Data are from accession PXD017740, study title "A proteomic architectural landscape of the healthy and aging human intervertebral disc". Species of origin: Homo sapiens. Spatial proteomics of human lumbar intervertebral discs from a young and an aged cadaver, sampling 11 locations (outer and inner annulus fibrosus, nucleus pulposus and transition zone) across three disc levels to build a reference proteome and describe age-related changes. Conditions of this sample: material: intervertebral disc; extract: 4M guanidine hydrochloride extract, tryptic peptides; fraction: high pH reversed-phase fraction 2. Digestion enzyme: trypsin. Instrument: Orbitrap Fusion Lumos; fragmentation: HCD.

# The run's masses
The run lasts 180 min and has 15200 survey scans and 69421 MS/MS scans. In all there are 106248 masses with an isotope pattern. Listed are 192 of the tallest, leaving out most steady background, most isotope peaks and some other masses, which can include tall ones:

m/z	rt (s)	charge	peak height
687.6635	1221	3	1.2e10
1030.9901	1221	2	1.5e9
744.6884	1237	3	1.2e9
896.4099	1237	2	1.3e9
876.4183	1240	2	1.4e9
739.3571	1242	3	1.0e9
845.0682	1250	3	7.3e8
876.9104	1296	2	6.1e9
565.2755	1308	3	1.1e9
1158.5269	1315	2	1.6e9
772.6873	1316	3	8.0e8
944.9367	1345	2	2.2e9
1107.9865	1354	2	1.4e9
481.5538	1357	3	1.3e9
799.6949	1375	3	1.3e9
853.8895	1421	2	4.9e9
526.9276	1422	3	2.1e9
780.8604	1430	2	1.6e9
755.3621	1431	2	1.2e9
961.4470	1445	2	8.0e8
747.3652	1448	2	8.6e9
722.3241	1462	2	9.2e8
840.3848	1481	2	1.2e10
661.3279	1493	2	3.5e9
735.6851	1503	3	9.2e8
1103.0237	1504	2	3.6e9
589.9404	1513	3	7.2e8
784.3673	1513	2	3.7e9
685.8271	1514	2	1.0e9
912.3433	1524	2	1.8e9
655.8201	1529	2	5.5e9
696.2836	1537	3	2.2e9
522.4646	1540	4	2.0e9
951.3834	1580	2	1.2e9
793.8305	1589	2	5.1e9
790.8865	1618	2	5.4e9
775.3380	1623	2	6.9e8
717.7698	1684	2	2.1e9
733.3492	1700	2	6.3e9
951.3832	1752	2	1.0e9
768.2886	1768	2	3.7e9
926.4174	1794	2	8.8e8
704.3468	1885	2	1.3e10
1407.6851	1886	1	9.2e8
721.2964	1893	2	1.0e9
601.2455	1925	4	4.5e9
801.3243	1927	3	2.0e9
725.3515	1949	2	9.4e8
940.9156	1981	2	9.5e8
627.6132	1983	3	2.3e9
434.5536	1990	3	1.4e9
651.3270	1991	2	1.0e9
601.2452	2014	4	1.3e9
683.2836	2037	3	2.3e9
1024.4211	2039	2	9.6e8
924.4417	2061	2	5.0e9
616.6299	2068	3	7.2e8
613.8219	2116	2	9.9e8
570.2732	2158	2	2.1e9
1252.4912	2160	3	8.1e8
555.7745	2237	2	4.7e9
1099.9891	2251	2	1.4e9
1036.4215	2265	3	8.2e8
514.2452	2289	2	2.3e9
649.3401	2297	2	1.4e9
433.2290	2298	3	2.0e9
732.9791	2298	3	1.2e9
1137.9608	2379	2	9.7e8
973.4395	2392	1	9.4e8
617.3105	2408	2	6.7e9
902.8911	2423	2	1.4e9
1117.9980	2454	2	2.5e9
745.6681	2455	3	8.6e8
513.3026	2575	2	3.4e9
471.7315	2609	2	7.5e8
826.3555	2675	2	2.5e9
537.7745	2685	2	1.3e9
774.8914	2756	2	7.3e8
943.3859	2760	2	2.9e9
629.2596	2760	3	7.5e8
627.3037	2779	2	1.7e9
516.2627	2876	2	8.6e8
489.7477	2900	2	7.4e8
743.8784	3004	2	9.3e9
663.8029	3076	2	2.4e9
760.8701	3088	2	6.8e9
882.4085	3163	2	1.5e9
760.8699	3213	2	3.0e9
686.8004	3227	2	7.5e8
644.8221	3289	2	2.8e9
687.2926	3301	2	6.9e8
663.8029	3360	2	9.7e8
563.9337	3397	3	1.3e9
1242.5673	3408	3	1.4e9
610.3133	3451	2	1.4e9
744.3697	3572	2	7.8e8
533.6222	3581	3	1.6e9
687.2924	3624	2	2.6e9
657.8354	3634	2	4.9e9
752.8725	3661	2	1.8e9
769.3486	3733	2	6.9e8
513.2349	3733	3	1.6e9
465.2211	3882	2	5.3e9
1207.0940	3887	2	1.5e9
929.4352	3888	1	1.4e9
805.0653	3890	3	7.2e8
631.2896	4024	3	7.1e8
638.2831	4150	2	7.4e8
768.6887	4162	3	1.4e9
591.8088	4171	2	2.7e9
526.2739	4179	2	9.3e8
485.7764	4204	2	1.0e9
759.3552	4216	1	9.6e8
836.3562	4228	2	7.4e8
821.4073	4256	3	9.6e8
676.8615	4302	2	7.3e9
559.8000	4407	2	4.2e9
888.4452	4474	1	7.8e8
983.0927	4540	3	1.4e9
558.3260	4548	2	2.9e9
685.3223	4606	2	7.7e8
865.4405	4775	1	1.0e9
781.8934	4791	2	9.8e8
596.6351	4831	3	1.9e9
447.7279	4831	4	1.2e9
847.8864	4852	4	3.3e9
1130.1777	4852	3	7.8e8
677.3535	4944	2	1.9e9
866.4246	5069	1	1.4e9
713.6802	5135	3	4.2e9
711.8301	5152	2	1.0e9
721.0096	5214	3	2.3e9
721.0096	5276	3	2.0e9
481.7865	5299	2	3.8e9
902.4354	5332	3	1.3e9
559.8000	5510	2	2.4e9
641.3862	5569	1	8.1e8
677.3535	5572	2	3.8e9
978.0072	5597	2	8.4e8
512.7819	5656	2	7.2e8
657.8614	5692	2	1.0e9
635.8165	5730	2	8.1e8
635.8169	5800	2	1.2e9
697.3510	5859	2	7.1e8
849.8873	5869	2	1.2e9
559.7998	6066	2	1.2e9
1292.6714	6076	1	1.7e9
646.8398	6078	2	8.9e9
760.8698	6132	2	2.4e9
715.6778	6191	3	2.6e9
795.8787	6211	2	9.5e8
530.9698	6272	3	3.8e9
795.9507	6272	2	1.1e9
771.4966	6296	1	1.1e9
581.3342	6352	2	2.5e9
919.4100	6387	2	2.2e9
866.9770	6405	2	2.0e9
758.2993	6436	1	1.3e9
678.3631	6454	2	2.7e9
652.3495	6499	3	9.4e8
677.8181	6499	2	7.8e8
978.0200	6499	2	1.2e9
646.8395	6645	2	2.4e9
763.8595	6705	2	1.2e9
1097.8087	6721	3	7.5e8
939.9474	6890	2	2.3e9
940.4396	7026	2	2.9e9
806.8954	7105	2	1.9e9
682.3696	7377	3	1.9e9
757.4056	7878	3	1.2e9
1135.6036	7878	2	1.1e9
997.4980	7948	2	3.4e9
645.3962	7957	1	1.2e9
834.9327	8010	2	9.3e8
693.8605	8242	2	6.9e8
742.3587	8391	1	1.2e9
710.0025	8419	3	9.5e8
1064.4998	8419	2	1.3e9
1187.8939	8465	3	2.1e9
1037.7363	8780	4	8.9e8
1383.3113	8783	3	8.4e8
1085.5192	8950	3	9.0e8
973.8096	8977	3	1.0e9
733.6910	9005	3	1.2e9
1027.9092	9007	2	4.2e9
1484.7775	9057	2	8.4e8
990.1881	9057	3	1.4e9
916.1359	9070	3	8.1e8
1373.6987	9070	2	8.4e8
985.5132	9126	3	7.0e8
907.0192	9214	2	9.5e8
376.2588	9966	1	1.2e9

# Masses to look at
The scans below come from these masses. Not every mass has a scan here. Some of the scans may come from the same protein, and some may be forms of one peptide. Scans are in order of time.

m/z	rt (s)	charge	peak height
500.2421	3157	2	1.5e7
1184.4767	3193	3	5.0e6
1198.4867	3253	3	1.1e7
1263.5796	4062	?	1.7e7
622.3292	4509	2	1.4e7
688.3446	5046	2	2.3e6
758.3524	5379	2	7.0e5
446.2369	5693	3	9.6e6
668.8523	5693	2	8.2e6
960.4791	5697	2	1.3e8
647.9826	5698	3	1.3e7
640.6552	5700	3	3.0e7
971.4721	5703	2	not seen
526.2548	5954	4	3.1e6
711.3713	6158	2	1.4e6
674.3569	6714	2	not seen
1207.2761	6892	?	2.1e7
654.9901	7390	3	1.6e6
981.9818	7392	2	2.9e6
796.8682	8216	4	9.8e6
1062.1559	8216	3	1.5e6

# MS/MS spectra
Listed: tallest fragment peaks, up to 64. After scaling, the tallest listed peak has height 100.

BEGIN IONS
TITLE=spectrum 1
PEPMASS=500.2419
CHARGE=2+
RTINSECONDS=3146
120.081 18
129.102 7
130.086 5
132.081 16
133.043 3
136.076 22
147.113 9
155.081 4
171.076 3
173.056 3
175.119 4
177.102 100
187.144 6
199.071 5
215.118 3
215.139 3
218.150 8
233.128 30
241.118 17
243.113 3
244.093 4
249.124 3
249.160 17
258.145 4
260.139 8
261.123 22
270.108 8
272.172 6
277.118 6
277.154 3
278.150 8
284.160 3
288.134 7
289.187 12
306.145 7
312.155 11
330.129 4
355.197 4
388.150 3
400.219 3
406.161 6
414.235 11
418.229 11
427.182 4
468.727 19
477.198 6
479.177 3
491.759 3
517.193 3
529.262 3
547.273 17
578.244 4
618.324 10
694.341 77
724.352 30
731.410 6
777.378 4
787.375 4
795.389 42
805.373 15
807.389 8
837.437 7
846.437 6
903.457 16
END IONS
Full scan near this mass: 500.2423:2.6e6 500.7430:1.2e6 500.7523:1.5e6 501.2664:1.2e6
Fragment annotation:
y1 +K	147.113
y2 +A	218.150
y3 +A	289.187
y4 +E	418.229
y5 +E	547.273
y6 +F	694.341
y7 +T	795.389
b2 +(cam)-FT	306.145
y1-H2O	129.102
y1-NH3	130.086
y4-H2O	400.219
y5-H2O	529.262
y7-H2O	777.378
b2-H2O	288.134
a1	177.102
a2	278.150
int(TF)	249.124
int(FE)	277.118
int(EEA)	330.129
int(FEE-H2O)	388.150
int(FEE)	406.161
int(FEEA)	477.198
Imm-F	120.081
Peptide: (cam)-FTFEEAAK (prob. 85%)

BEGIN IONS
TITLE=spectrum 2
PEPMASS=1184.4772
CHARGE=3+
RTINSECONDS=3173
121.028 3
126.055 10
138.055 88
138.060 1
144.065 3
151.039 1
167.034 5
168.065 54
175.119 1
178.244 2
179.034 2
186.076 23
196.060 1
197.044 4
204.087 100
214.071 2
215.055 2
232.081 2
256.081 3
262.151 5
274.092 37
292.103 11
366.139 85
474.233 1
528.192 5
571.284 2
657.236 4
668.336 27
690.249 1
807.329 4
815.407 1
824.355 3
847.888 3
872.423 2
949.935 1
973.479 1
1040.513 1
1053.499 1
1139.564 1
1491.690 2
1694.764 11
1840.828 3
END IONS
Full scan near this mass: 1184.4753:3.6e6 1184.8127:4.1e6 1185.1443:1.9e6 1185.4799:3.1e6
Fragment annotation:
y1 +R	175.119
y2 +S	262.151
y4 +PD	474.233
y5 +P	571.284
y6 +P	668.336
y7 +F	815.407
y8 +G	872.423
y9 +T	973.479
b7	824.355
b7-NH3	807.329
HexNAc fragment	138.055
HexNAc fragment	144.065
HexNAc-2H2O	168.065
HexNAc-H2O	186.076
HexNAc	204.087
NeuAc-H2O	274.092
NeuAc	292.103
HexHexNAc	366.139
Hex2HexNAc	528.192
HexHexNAcNeuAc	657.236
Y1++	847.888
Y0	1491.690
Y1	1694.764
Y1+Fuc	1840.828
Peptide: FEN(HexNAc4Hex5Fuc1NeuAc1)QTGFPPPDSR (prob. 90%)

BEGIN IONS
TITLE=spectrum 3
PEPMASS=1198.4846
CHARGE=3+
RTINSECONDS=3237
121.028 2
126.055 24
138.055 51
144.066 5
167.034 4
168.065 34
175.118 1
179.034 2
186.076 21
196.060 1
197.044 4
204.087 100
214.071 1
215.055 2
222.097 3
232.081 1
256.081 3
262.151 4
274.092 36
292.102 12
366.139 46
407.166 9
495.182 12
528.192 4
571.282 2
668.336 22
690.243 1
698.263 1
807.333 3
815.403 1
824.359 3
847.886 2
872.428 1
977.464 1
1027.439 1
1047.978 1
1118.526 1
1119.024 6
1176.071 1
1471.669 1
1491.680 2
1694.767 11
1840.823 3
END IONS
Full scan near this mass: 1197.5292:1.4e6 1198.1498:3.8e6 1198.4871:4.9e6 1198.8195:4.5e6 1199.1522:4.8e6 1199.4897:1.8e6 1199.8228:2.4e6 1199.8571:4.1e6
Fragment annotation:
y1 +R	175.118
y2 +S	262.151
y5 +PPD	571.282
y6 +P	668.336
y7 +F	815.403
y8 +G	872.428
b7	824.359
b7-NH3	807.333
HexNAc fragment	138.055
HexNAc fragment	144.066
HexNAc-2H2O	168.065
HexNAc-H2O	186.076
HexNAc	204.087
NeuAc-H2O	274.092
NeuAc	292.102
HexHexNAc	366.139
Hex2HexNAc	528.192
Y1++	847.886
Y0	1491.680
Y1	1694.767
Y1+Fuc	1840.823
Peptide: FEN(HexNAc5Hex4Fuc1NeuAc1)QTGFPPPDSR with an M+1 precursor (prob. 90%)

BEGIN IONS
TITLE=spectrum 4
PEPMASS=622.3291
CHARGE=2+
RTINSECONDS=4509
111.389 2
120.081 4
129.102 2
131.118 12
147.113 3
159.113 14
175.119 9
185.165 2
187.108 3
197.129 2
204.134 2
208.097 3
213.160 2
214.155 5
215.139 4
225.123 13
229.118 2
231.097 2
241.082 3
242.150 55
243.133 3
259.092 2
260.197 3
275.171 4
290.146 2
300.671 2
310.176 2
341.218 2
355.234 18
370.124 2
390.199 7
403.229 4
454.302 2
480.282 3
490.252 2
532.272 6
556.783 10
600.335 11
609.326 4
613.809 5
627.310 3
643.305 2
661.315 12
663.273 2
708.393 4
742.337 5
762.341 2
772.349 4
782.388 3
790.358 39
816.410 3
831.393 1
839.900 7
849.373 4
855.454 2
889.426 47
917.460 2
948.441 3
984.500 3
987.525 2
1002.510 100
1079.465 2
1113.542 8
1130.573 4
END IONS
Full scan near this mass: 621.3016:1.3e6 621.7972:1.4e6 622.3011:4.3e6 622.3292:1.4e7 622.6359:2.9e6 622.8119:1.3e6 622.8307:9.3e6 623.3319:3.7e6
Fragment annotation:
y1 +R	175.119
y2 +D	290.146
y3 +L	403.229
y4 +E	532.272
y5 +E	661.315
y6 +E	790.358
y7 +V	889.426
y8 +L	1002.510
y9 +Q	1130.573
b2 +IQ	242.150
b3 +L	355.234
b4 +V	454.302
y5-H2O	643.305
y6-H2O	772.349
y8-H2O	984.500
y9-NH3	1113.542
y9-H2O++	556.783
b2-NH3	225.123
a2	214.155
int(LV-CO)	185.165
int(LV)	213.160
int(EL-CO)	215.139
int(VE)	229.118
int(EE-CO)	231.097
int(EE-H2O)	241.082
int(EL)	243.133
int(EE)	259.092
int(QLV)	341.218
Peptide: IQLVEEELDR (prob. 99%)

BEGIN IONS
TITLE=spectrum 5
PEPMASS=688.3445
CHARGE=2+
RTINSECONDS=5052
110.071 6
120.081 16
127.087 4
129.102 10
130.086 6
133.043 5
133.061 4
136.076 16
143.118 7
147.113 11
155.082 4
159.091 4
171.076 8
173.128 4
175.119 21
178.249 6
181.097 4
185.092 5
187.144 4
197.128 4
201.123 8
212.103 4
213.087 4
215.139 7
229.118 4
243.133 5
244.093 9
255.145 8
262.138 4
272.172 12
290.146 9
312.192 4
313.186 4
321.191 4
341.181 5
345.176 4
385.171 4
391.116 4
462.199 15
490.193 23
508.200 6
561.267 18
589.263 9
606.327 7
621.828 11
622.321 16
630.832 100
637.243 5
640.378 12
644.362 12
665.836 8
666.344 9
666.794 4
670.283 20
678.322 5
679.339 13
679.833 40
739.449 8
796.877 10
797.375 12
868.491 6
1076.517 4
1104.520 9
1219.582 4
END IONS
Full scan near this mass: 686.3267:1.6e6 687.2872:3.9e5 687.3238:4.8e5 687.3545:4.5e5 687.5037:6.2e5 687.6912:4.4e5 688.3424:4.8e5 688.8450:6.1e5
Fragment annotation: nothing assigned
Peptide: unassigned

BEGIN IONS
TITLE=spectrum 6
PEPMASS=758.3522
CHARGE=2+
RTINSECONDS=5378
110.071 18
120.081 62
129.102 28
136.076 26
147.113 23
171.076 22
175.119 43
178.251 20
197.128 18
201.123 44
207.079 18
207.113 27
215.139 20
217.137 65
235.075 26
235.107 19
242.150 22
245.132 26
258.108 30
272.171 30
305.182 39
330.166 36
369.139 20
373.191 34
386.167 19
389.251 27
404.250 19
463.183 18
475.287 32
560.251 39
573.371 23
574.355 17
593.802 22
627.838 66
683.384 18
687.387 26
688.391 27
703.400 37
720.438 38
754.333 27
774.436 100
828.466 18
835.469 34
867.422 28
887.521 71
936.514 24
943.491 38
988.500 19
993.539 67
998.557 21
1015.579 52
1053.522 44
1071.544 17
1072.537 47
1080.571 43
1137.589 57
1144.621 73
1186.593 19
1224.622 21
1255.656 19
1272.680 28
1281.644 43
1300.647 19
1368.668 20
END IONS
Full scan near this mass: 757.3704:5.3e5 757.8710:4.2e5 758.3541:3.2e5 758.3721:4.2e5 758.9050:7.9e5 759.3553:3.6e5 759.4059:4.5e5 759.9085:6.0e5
Fragment annotation:
y5	560.251
y7 +GH	754.333
y8 +I	867.422
y12	1281.644
b2 +M(ox)S	235.075
b4 +DL	463.183
b10	1053.522
b13 +IDS	1368.668
b2-CH4SO	171.076
a2	207.079
Imm-H	110.071
Peptide: M(ox)SDLSVIGHPIDSE (prob. 75%)

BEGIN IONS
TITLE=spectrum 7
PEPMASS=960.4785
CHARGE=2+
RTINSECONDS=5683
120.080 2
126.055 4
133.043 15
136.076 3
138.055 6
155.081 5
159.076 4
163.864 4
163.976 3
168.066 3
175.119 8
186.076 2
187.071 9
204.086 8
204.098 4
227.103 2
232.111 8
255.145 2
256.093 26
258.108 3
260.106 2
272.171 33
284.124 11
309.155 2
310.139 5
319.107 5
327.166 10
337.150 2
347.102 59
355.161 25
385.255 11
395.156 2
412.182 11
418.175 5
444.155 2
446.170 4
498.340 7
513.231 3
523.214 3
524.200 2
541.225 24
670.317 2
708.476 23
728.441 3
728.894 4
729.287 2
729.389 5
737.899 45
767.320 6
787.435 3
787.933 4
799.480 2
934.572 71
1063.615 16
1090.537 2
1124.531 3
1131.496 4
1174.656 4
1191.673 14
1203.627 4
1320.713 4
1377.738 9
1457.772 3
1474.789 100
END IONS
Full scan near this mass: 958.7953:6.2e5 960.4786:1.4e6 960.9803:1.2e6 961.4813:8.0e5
Fragment annotation:
y1 +R	175.119
y2 +P	272.171
y3 +I	385.255
y4 +L	498.340
y6 +PI	708.476
y8 +PE	934.572
y9 +E	1063.615
y10 +Q	1191.673
y11 +E	1320.713
y12 +G	1377.738
y13 +P	1474.789
y13++	737.899
y14++ +V	787.435
b2 +GE	187.071
b3 +C(cam)	347.102
b4 +V	446.170
b7 +PGE	729.287
y2-NH3	255.145
y10-NH3	1174.656
y13-NH3	1457.772
y13-H2O++	728.894
y13-NH3++	729.389
a2	159.076
a3	319.107
a4	418.175
int(PG)	155.081
int(EP)	227.103
int(C(cam)V-CO)	232.111
int(EQ)	258.108
int(C(cam)V)	260.106
int(PGE)	284.124
int(QEP-H2O)	337.150
int(QEP)	355.161
int(PGEQ)	412.182
int(PGEQE)	541.225
Imm-C(cam)	133.043
y14++ 13C	787.933
Peptide: GEC(cam)VPGEQEPEPILIPR (prob. 99%)

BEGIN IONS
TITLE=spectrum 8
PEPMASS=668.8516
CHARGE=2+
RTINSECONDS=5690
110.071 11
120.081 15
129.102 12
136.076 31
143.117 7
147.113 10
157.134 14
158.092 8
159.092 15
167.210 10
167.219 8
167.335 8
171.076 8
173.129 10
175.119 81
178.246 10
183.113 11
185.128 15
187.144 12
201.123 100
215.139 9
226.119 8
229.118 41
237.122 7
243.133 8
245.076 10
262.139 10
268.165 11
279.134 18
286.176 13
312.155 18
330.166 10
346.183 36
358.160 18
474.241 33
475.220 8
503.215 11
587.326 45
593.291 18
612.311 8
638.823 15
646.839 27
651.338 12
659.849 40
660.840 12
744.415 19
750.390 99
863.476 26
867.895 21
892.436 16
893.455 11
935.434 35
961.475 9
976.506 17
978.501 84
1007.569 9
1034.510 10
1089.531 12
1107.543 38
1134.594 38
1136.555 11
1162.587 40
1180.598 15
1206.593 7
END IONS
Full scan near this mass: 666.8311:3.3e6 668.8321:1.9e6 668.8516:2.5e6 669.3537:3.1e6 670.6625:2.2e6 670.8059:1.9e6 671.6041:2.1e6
Fragment annotation:
y1 +R	175.119
y6	744.415
y11++	612.311
b2 +LA	185.128
b3 +T	286.176
b6 +VGE(na)	593.291
b10	976.506
b11 +W	1162.587
y1-NH3	158.092
y8-NH3	935.434
y9-NH3	1034.510
y11-NH3	1206.593
b3-H2O	268.165
a2	157.134
a11	1134.594
precursor-H2O++	659.849
Imm-W	159.092
Peptide: LATVGELQAAWR and a sodium ion in place of a proton (+21.982 Da), position not fixed by the fragments (prob. 90%)

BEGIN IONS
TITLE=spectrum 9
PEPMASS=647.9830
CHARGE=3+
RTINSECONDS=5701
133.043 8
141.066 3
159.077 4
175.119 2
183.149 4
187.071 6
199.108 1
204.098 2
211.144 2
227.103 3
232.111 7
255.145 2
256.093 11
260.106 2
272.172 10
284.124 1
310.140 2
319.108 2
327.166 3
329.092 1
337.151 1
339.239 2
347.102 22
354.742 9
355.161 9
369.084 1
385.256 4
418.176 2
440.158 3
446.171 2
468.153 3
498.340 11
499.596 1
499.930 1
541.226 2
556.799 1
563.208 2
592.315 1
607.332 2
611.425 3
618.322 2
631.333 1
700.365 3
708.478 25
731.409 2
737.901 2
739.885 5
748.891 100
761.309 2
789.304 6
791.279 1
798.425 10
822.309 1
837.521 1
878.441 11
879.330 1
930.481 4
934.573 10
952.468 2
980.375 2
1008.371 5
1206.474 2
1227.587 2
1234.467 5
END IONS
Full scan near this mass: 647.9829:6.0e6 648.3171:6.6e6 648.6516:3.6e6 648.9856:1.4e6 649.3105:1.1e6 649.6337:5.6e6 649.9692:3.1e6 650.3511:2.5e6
Relative to scan 7, this peptide measures about 21.98 Da heavier. Recurring here: scan 7's b3, b4, y1, y2, y3, y4, y6 and y8. Shifted by that mass, divided by the ion's charge: that scan's y13++ to 748.891, y14++ to 798.425.
Fragment annotation:
y1 +R	175.119
y2 +P	272.172
y3 +I	385.256
y4 +L	498.340
y5 +I	611.425
y6 +P	708.478
y6++	354.742
y7 +E	837.521
y8 +P	934.573
y12++	700.365
y13++ +P	748.891
y14++ +V	798.425
y15++ +C(cam)	878.441
b2 +GE	187.071
b3 +C(cam)	347.102
b4 +V	446.171
b8	879.330
b9 +E	1008.371
b11 +PE	1234.467
y2-NH3	255.145
y13-H2O++	739.885
b3-H2O	329.092
a2	159.077
a3	319.108
a4	418.176
a9	980.375
a11	1206.474
int(PI-CO)	183.149
int(EP-CO)	199.108
int(PI)	211.144
int(EP)	227.103
int(C(cam)V-CO)	232.111
int(C(cam)V)	260.106
int(QEP-H2O)	337.151
int(QEP)	355.161
int(PGE(na)QE)	563.208
Imm-C(cam)	133.043
Peptide: GEC(cam)VPGEQEPEPILIPR with a sodium ion in place of a proton (+21.982 Da); the site is not settled (prob. 90%)

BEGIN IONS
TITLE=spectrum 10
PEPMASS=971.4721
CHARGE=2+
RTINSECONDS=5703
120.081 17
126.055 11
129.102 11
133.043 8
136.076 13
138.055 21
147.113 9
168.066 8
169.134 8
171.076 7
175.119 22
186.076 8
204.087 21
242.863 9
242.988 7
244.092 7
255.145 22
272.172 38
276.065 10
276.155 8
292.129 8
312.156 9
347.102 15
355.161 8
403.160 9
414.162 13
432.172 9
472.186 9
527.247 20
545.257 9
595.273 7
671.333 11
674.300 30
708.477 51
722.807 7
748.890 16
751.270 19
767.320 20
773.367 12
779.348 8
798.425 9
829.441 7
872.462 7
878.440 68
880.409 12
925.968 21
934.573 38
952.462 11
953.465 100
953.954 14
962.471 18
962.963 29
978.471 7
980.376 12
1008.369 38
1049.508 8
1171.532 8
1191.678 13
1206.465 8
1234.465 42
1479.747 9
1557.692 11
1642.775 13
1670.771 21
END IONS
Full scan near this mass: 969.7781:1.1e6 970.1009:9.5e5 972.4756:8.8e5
Same neutral mass as scan 9, in a different charge state and at about the same time. Shared peaks include that scan's b11, y1, y2, y6, y8, y13++, y14++ and y15++.
Fragment annotation:
y1 +R	175.119
y2 +P	272.172
y6	708.477
y8 +PE	934.573
y10 +QE	1191.678
y13++ +PGE(na)	748.890
y14++ +V	798.425
y15++ +C(cam)	878.440
b3 +GEC(cam)	347.102
b7	751.270
b9 +QE	1008.369
b11 +PE	1234.465
b14 +PIL	1557.692
b15 +I	1670.771
y2-NH3	255.145
y13-NH3	1479.747
a9	980.376
a11	1206.465
a15	1642.775
precursor-H2O++	962.471
precursor-NH3++	962.963
int(QEP)	355.161
Imm-C(cam)	133.043
Peptide: GEC(cam)VPGEQEPEPILIPR with a sodium ion in place of a proton (+21.982 Da); the site is not settled (prob. 90%)

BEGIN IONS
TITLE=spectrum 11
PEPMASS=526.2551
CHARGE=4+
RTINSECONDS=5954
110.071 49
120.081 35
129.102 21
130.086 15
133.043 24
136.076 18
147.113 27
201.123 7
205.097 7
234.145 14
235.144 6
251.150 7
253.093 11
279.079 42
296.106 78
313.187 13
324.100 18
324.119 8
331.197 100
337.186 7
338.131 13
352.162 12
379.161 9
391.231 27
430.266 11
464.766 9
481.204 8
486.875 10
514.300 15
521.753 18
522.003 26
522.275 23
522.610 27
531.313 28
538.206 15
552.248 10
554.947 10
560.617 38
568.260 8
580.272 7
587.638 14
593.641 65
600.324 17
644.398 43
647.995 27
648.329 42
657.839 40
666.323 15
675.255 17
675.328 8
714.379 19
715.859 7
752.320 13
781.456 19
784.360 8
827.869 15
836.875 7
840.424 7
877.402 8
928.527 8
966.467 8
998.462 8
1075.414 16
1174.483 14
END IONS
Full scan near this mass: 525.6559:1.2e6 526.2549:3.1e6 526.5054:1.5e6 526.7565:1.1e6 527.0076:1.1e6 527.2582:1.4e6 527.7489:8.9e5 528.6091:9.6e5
Fragment annotation:
y1 +K	147.113
y2 +S	234.145
y3 +P	331.197
y4 +V	430.266
y5 +T	531.313
y6 +L	644.398
y7 +H	781.456
y7++	391.231
y8 +F	928.527
y8++	464.766
y9++ +V	514.300
y11++ +GD	600.324
y12++ +D	657.839
y13++ +L	714.379
y14+++ +H	522.275
y15++ +D	840.424
y15+++	560.617
y16+++ +V	593.641
y17+++ +Y	647.995
b2 +C(cam)Y	324.100
b5 +VDH	675.255
b5++	338.131
b9	1075.414
b10 +V	1174.483
b12+++ +FH	486.875
b14++ +LT	836.875
y1-H2O	129.102
y1-NH3	130.086
y3-H2O	313.187
b14-H2O++	827.869
b15-H2O++	877.402
a1	133.043
a2	296.106
precursor-H2O++++	521.753
precursor-NH3++++	522.003
int(TV)	201.123
int(HL)	251.150
int(DH)	253.093
int(VDH)	352.162
int(DHLD)	481.204
Imm-H	110.071
Imm-F	120.081
Imm-Y	136.076
y14+++ 13C	522.610
y17+++ 13C	648.329
Peptide: C(cam)YVDHLDGDVFHLTVPSK (prob. 99%)

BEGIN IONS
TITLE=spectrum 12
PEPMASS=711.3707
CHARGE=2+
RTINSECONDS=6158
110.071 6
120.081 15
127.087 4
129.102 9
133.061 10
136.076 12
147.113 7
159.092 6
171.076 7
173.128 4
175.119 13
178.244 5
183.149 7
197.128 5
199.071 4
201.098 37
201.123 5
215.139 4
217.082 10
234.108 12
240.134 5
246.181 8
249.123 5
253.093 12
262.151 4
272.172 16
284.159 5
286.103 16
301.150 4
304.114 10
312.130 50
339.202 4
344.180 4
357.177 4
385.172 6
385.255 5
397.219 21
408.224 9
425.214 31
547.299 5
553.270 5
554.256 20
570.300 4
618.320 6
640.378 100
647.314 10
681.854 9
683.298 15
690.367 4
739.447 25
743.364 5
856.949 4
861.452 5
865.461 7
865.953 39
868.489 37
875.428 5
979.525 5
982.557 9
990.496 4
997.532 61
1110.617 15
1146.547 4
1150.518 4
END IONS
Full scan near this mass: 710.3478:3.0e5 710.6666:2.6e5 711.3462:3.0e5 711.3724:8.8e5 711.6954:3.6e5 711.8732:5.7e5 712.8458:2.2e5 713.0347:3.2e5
Fragment annotation:
y1 +R	175.119
y2 +D(na)	312.130
y3 +L	425.214
y4 +E	554.256
y5 +E	683.298
b6	739.447
b7 +E	868.489
b8 +E	997.532
b9 +L	1110.617
b8-H2O	979.525
b9-NH3++	547.299
Peptide: RIQLVEEELDR with a sodium ion in place of a proton (+21.982 Da) (unlocalised) (prob. 85%)

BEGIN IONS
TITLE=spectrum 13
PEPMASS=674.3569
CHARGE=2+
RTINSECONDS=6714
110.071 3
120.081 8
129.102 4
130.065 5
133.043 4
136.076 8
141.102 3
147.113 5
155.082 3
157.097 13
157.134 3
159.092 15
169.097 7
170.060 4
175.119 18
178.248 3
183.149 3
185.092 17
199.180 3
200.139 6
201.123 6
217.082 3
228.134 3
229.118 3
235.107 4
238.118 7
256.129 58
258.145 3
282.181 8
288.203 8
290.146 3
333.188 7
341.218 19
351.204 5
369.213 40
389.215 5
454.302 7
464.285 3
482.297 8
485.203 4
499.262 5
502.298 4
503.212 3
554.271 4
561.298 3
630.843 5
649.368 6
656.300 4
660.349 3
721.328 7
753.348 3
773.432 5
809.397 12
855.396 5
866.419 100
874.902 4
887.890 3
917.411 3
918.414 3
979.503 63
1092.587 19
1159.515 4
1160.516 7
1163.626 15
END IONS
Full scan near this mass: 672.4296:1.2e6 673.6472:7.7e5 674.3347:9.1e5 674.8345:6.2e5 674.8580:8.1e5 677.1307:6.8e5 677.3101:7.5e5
Fragment annotation:
y1 +R	175.119
y2 +D	290.146
y3 +V	389.215
y4 +I	502.298
y5 +F	649.368
y6 +C(cam)	809.397
y7 +G	866.419
y8 +I	979.503
y9 +L	1092.587
y10 +A	1163.626
y11++ +P	630.843
b2 +SP	185.092
b3 +A	256.129
b4 +L	369.213
b5 +I	482.297
b3-H2O	238.118
b4-H2O	351.204
b5-H2O	464.285
a2	157.097
a3	228.134
a4	341.218
a5	454.302
int(PA-CO)	141.102
int(PA)	169.097
int(PAL)	282.181
Imm-F	120.081
Imm-C(cam)	133.043
Peptide: SPALIGC(cam)FIVDR (prob. 99%)

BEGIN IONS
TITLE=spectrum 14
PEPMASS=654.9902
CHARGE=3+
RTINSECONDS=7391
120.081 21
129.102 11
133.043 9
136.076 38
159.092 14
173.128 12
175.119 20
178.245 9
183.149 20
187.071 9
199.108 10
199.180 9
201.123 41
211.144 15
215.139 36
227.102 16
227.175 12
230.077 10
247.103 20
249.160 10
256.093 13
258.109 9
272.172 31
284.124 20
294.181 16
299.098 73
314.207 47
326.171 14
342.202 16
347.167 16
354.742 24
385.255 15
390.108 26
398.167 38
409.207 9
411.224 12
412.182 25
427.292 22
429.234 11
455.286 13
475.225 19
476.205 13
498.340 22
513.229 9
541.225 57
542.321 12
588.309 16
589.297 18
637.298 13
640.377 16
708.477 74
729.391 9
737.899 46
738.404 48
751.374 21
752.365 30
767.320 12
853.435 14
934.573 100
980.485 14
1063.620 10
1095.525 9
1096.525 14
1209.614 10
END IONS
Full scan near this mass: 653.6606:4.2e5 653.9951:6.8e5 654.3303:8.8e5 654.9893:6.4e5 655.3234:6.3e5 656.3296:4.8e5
Relative to scan 7, this peptide measures about 43.01 Da heavier. Shared peaks include that scan's y1, y2, y3, y4, y6, y8, y9 and y13++. Moved by the same mass: that scan's b2 to 230.077, b3 to 390.108.
Fragment annotation:
y1 +R	175.119
y2 +P	272.172
y3 +I	385.255
y4 +L	498.340
y6 +PI	708.477
y6++	354.742
y8 +PE	934.573
y9 +E	1063.620
y13++	737.899
b2 +(carb)-GE	230.077
b3 +C(cam)	390.108
y13-NH3++	729.391
int(PGE)	284.124
int(PGEQ)	412.182
int(PGEQE)	541.225
Imm-C(cam)	133.043
y13++ 13C	738.404
Peptide: (carb)-GEC(cam)VPGEQEPEPILIPR (prob. 85%)

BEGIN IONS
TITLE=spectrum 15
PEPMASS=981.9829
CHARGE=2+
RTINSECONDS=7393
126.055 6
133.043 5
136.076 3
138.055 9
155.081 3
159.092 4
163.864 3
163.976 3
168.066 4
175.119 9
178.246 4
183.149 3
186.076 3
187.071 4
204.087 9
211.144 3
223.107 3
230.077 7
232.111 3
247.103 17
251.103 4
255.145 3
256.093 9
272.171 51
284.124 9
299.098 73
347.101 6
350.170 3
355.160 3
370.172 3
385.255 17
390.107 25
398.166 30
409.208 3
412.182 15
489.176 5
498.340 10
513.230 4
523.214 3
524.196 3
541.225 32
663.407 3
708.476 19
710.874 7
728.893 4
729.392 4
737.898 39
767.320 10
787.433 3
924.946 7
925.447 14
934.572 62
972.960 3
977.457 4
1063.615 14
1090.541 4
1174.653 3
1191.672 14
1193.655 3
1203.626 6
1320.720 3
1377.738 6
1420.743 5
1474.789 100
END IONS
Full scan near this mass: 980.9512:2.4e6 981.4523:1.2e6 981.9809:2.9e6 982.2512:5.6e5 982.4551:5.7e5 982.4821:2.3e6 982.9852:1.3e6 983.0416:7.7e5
Same neutral mass as scan 14, at another charge and at about the same time. Shared peaks include that scan's y1, y2, y3, y4, y6, y8, y9 and y13++.
Fragment annotation:
y1 +R	175.119
y2 +P	272.171
y3 +I	385.255
y4 +L	498.340
y6 +PI	708.476
y8 +PE	934.572
y9 +E	1063.615
y10 +Q	1191.672
y11 +E	1320.720
y12 +G	1377.738
y13 +P	1474.789
y13++	737.898
y14++ +V	787.433
b2 +(carb)-GE	230.077
b3 +C(cam)	390.107
b4 +V	489.176
y2-NH3	255.145
y10-NH3	1174.653
y13-H2O++	728.893
y13-NH3++	729.392
int(PG)	155.081
int(PI-CO)	183.149
int(GE)	187.071
int(PI)	211.144
int(PGE)	284.124
int(QEP)	355.160
int(PGEQ)	412.182
int(PGEQE)	541.225
int(PEPILI)	663.407
Imm-C(cam)	133.043
Peptide: (carb)-GEC(cam)VPGEQEPEPILIPR (prob. 80%)

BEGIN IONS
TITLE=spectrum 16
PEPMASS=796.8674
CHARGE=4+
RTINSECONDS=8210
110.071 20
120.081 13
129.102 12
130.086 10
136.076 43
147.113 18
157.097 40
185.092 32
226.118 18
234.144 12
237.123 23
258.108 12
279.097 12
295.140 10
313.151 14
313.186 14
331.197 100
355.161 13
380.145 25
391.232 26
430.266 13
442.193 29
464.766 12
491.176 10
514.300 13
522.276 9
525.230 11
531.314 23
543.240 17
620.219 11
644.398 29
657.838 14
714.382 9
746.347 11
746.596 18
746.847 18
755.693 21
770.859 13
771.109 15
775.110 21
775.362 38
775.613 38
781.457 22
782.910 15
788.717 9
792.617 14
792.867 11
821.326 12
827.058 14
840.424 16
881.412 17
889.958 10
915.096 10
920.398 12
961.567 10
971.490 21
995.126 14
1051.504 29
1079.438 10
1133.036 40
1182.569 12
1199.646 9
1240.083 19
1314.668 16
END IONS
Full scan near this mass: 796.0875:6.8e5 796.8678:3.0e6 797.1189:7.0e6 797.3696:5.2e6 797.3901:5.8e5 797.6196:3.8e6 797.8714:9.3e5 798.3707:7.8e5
Against scan 11, the neutral mass is about 1082.45 Da heavier. Recurring here: scan 11's y7, y7++, y8++, y9++, y12++, y13++, y14+++ and y15++.
Fragment annotation:
y1 +K	147.113
y2 +S	234.144
y3 +P	331.197
y4 +V	430.266
y5 +T	531.314
y6 +L	644.398
y7 +H	781.457
y7++	391.232
y8++ +F	464.766
y9++ +V	514.300
y11 +GD	1199.646
y12 +D	1314.668
y12++	657.838
y13++ +L	714.382
y14++ +H	782.910
y14+++	522.276
y15++ +D	840.424
y16++ +V	889.958
y17++ +Y	971.490
y18++ +C(cam)	1051.504
y19++ +Y	1133.036
y19+++	755.693
y20++ +V	1182.569
y20+++	788.717
y21++ +D	1240.083
y21+++	827.058
y22+++ +Y	881.412
y23+++ +T	915.096
y26++++ +PQE	775.110
b2 +SP	185.092
b3 +Q	313.151
b4 +E	442.193
b5 +T	543.240
b7 +YD	821.326
b8 +V	920.398
b18++	1079.438
y1-H2O	129.102
y1-NH3	130.086
y3-H2O	313.186
b3-H2O	295.140
b5-H2O	525.230
a2	157.097
precursor-NH3++++	792.617
int(PQ)	226.118
int(QE)	258.108
int(YD)	279.097
int(PQE)	355.161
int(TYD)	380.145
Imm-H	110.071
Imm-F	120.081
Imm-Y	136.076
y26++++ 13C	775.362
y26++++ 13C2	775.613
precursor-NH3++++ 13C	792.867
Peptide: SPQETYDVYC(cam)YVDHLDGDVFHLTVPSK (prob. 99%)

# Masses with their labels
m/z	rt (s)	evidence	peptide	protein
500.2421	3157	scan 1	(cam)-FTFEEAAK	VCAN
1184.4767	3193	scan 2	FEN(HexNAc4Hex5Fuc1NeuAc1)QTGFPPPDSR	VCAN
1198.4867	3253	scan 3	FEN(HexNAc5Hex4Fuc1NeuAc1)QTGFPPPDSR with an M+1 precursor	VCAN
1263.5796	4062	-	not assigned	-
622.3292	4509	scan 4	IQLVEEELDR	TPM2 (or a close relative)
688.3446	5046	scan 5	not assigned	-
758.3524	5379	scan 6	M(ox)SDLSVIGHPIDSE (uncertain)	VCAN, if the peptide is right
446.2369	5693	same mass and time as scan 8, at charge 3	LATVGELQAAWR, carrying a sodium ion in place of a proton (+21.982 Da) at an undetermined site	VCAN
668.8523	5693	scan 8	LATVGELQAAWR and a sodium ion in place of a proton (+21.982 Da), position not fixed by the fragments	VCAN
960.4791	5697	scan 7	GEC(cam)VPGEQEPEPILIPR	AMBP
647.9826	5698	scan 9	GEC(cam)VPGEQEPEPILIPR, carrying a sodium ion in place of a proton (+21.982 Da) at an undetermined site	AMBP
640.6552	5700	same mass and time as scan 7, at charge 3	GEC(cam)VPGEQEPEPILIPR	AMBP
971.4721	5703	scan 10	GEC(cam)VPGEQEPEPILIPR with a sodium ion in place of a proton (+21.982 Da); the site is not settled	AMBP
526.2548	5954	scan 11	C(cam)YVDHLDGDVFHLTVPSK	VCAN
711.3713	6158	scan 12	RIQLVEEELDR and a sodium ion in place of a proton (+21.982 Da), position not fixed by the fragments	TPM2 (or a close relative)
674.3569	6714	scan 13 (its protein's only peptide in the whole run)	SPALIGC(cam)FIVDR	GALNT18 (rests on one peptide)
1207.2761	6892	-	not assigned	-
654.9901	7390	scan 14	(carb)-GEC(cam)VPGEQEPEPILIPR	AMBP
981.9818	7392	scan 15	(carb)-GEC(cam)VPGEQEPEPILIPR (uncertain)	AMBP, if the peptide is right
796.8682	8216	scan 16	SPQETYDVYC(cam)YVDHLDGDVFHLTVPSK	VCAN
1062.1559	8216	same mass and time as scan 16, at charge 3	SPQETYDVYC(cam)YVDHLDGDVFHLTVPSK	VCAN

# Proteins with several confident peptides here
- Scans 1, 2, 3, 8, 11 and 16: 5 peptides of Versican core protein (VCAN, P13611). These scans cover residues 234-268, 277-288 and 328-340 of its 3396 residues. Scan 6 may belong here too.
- Scans 4 and 12: 2 peptides of Tropomyosin beta chain (TPM2, P07951). These scans cover residues 91-101 of its 284 residues. Each could also come from a close relative.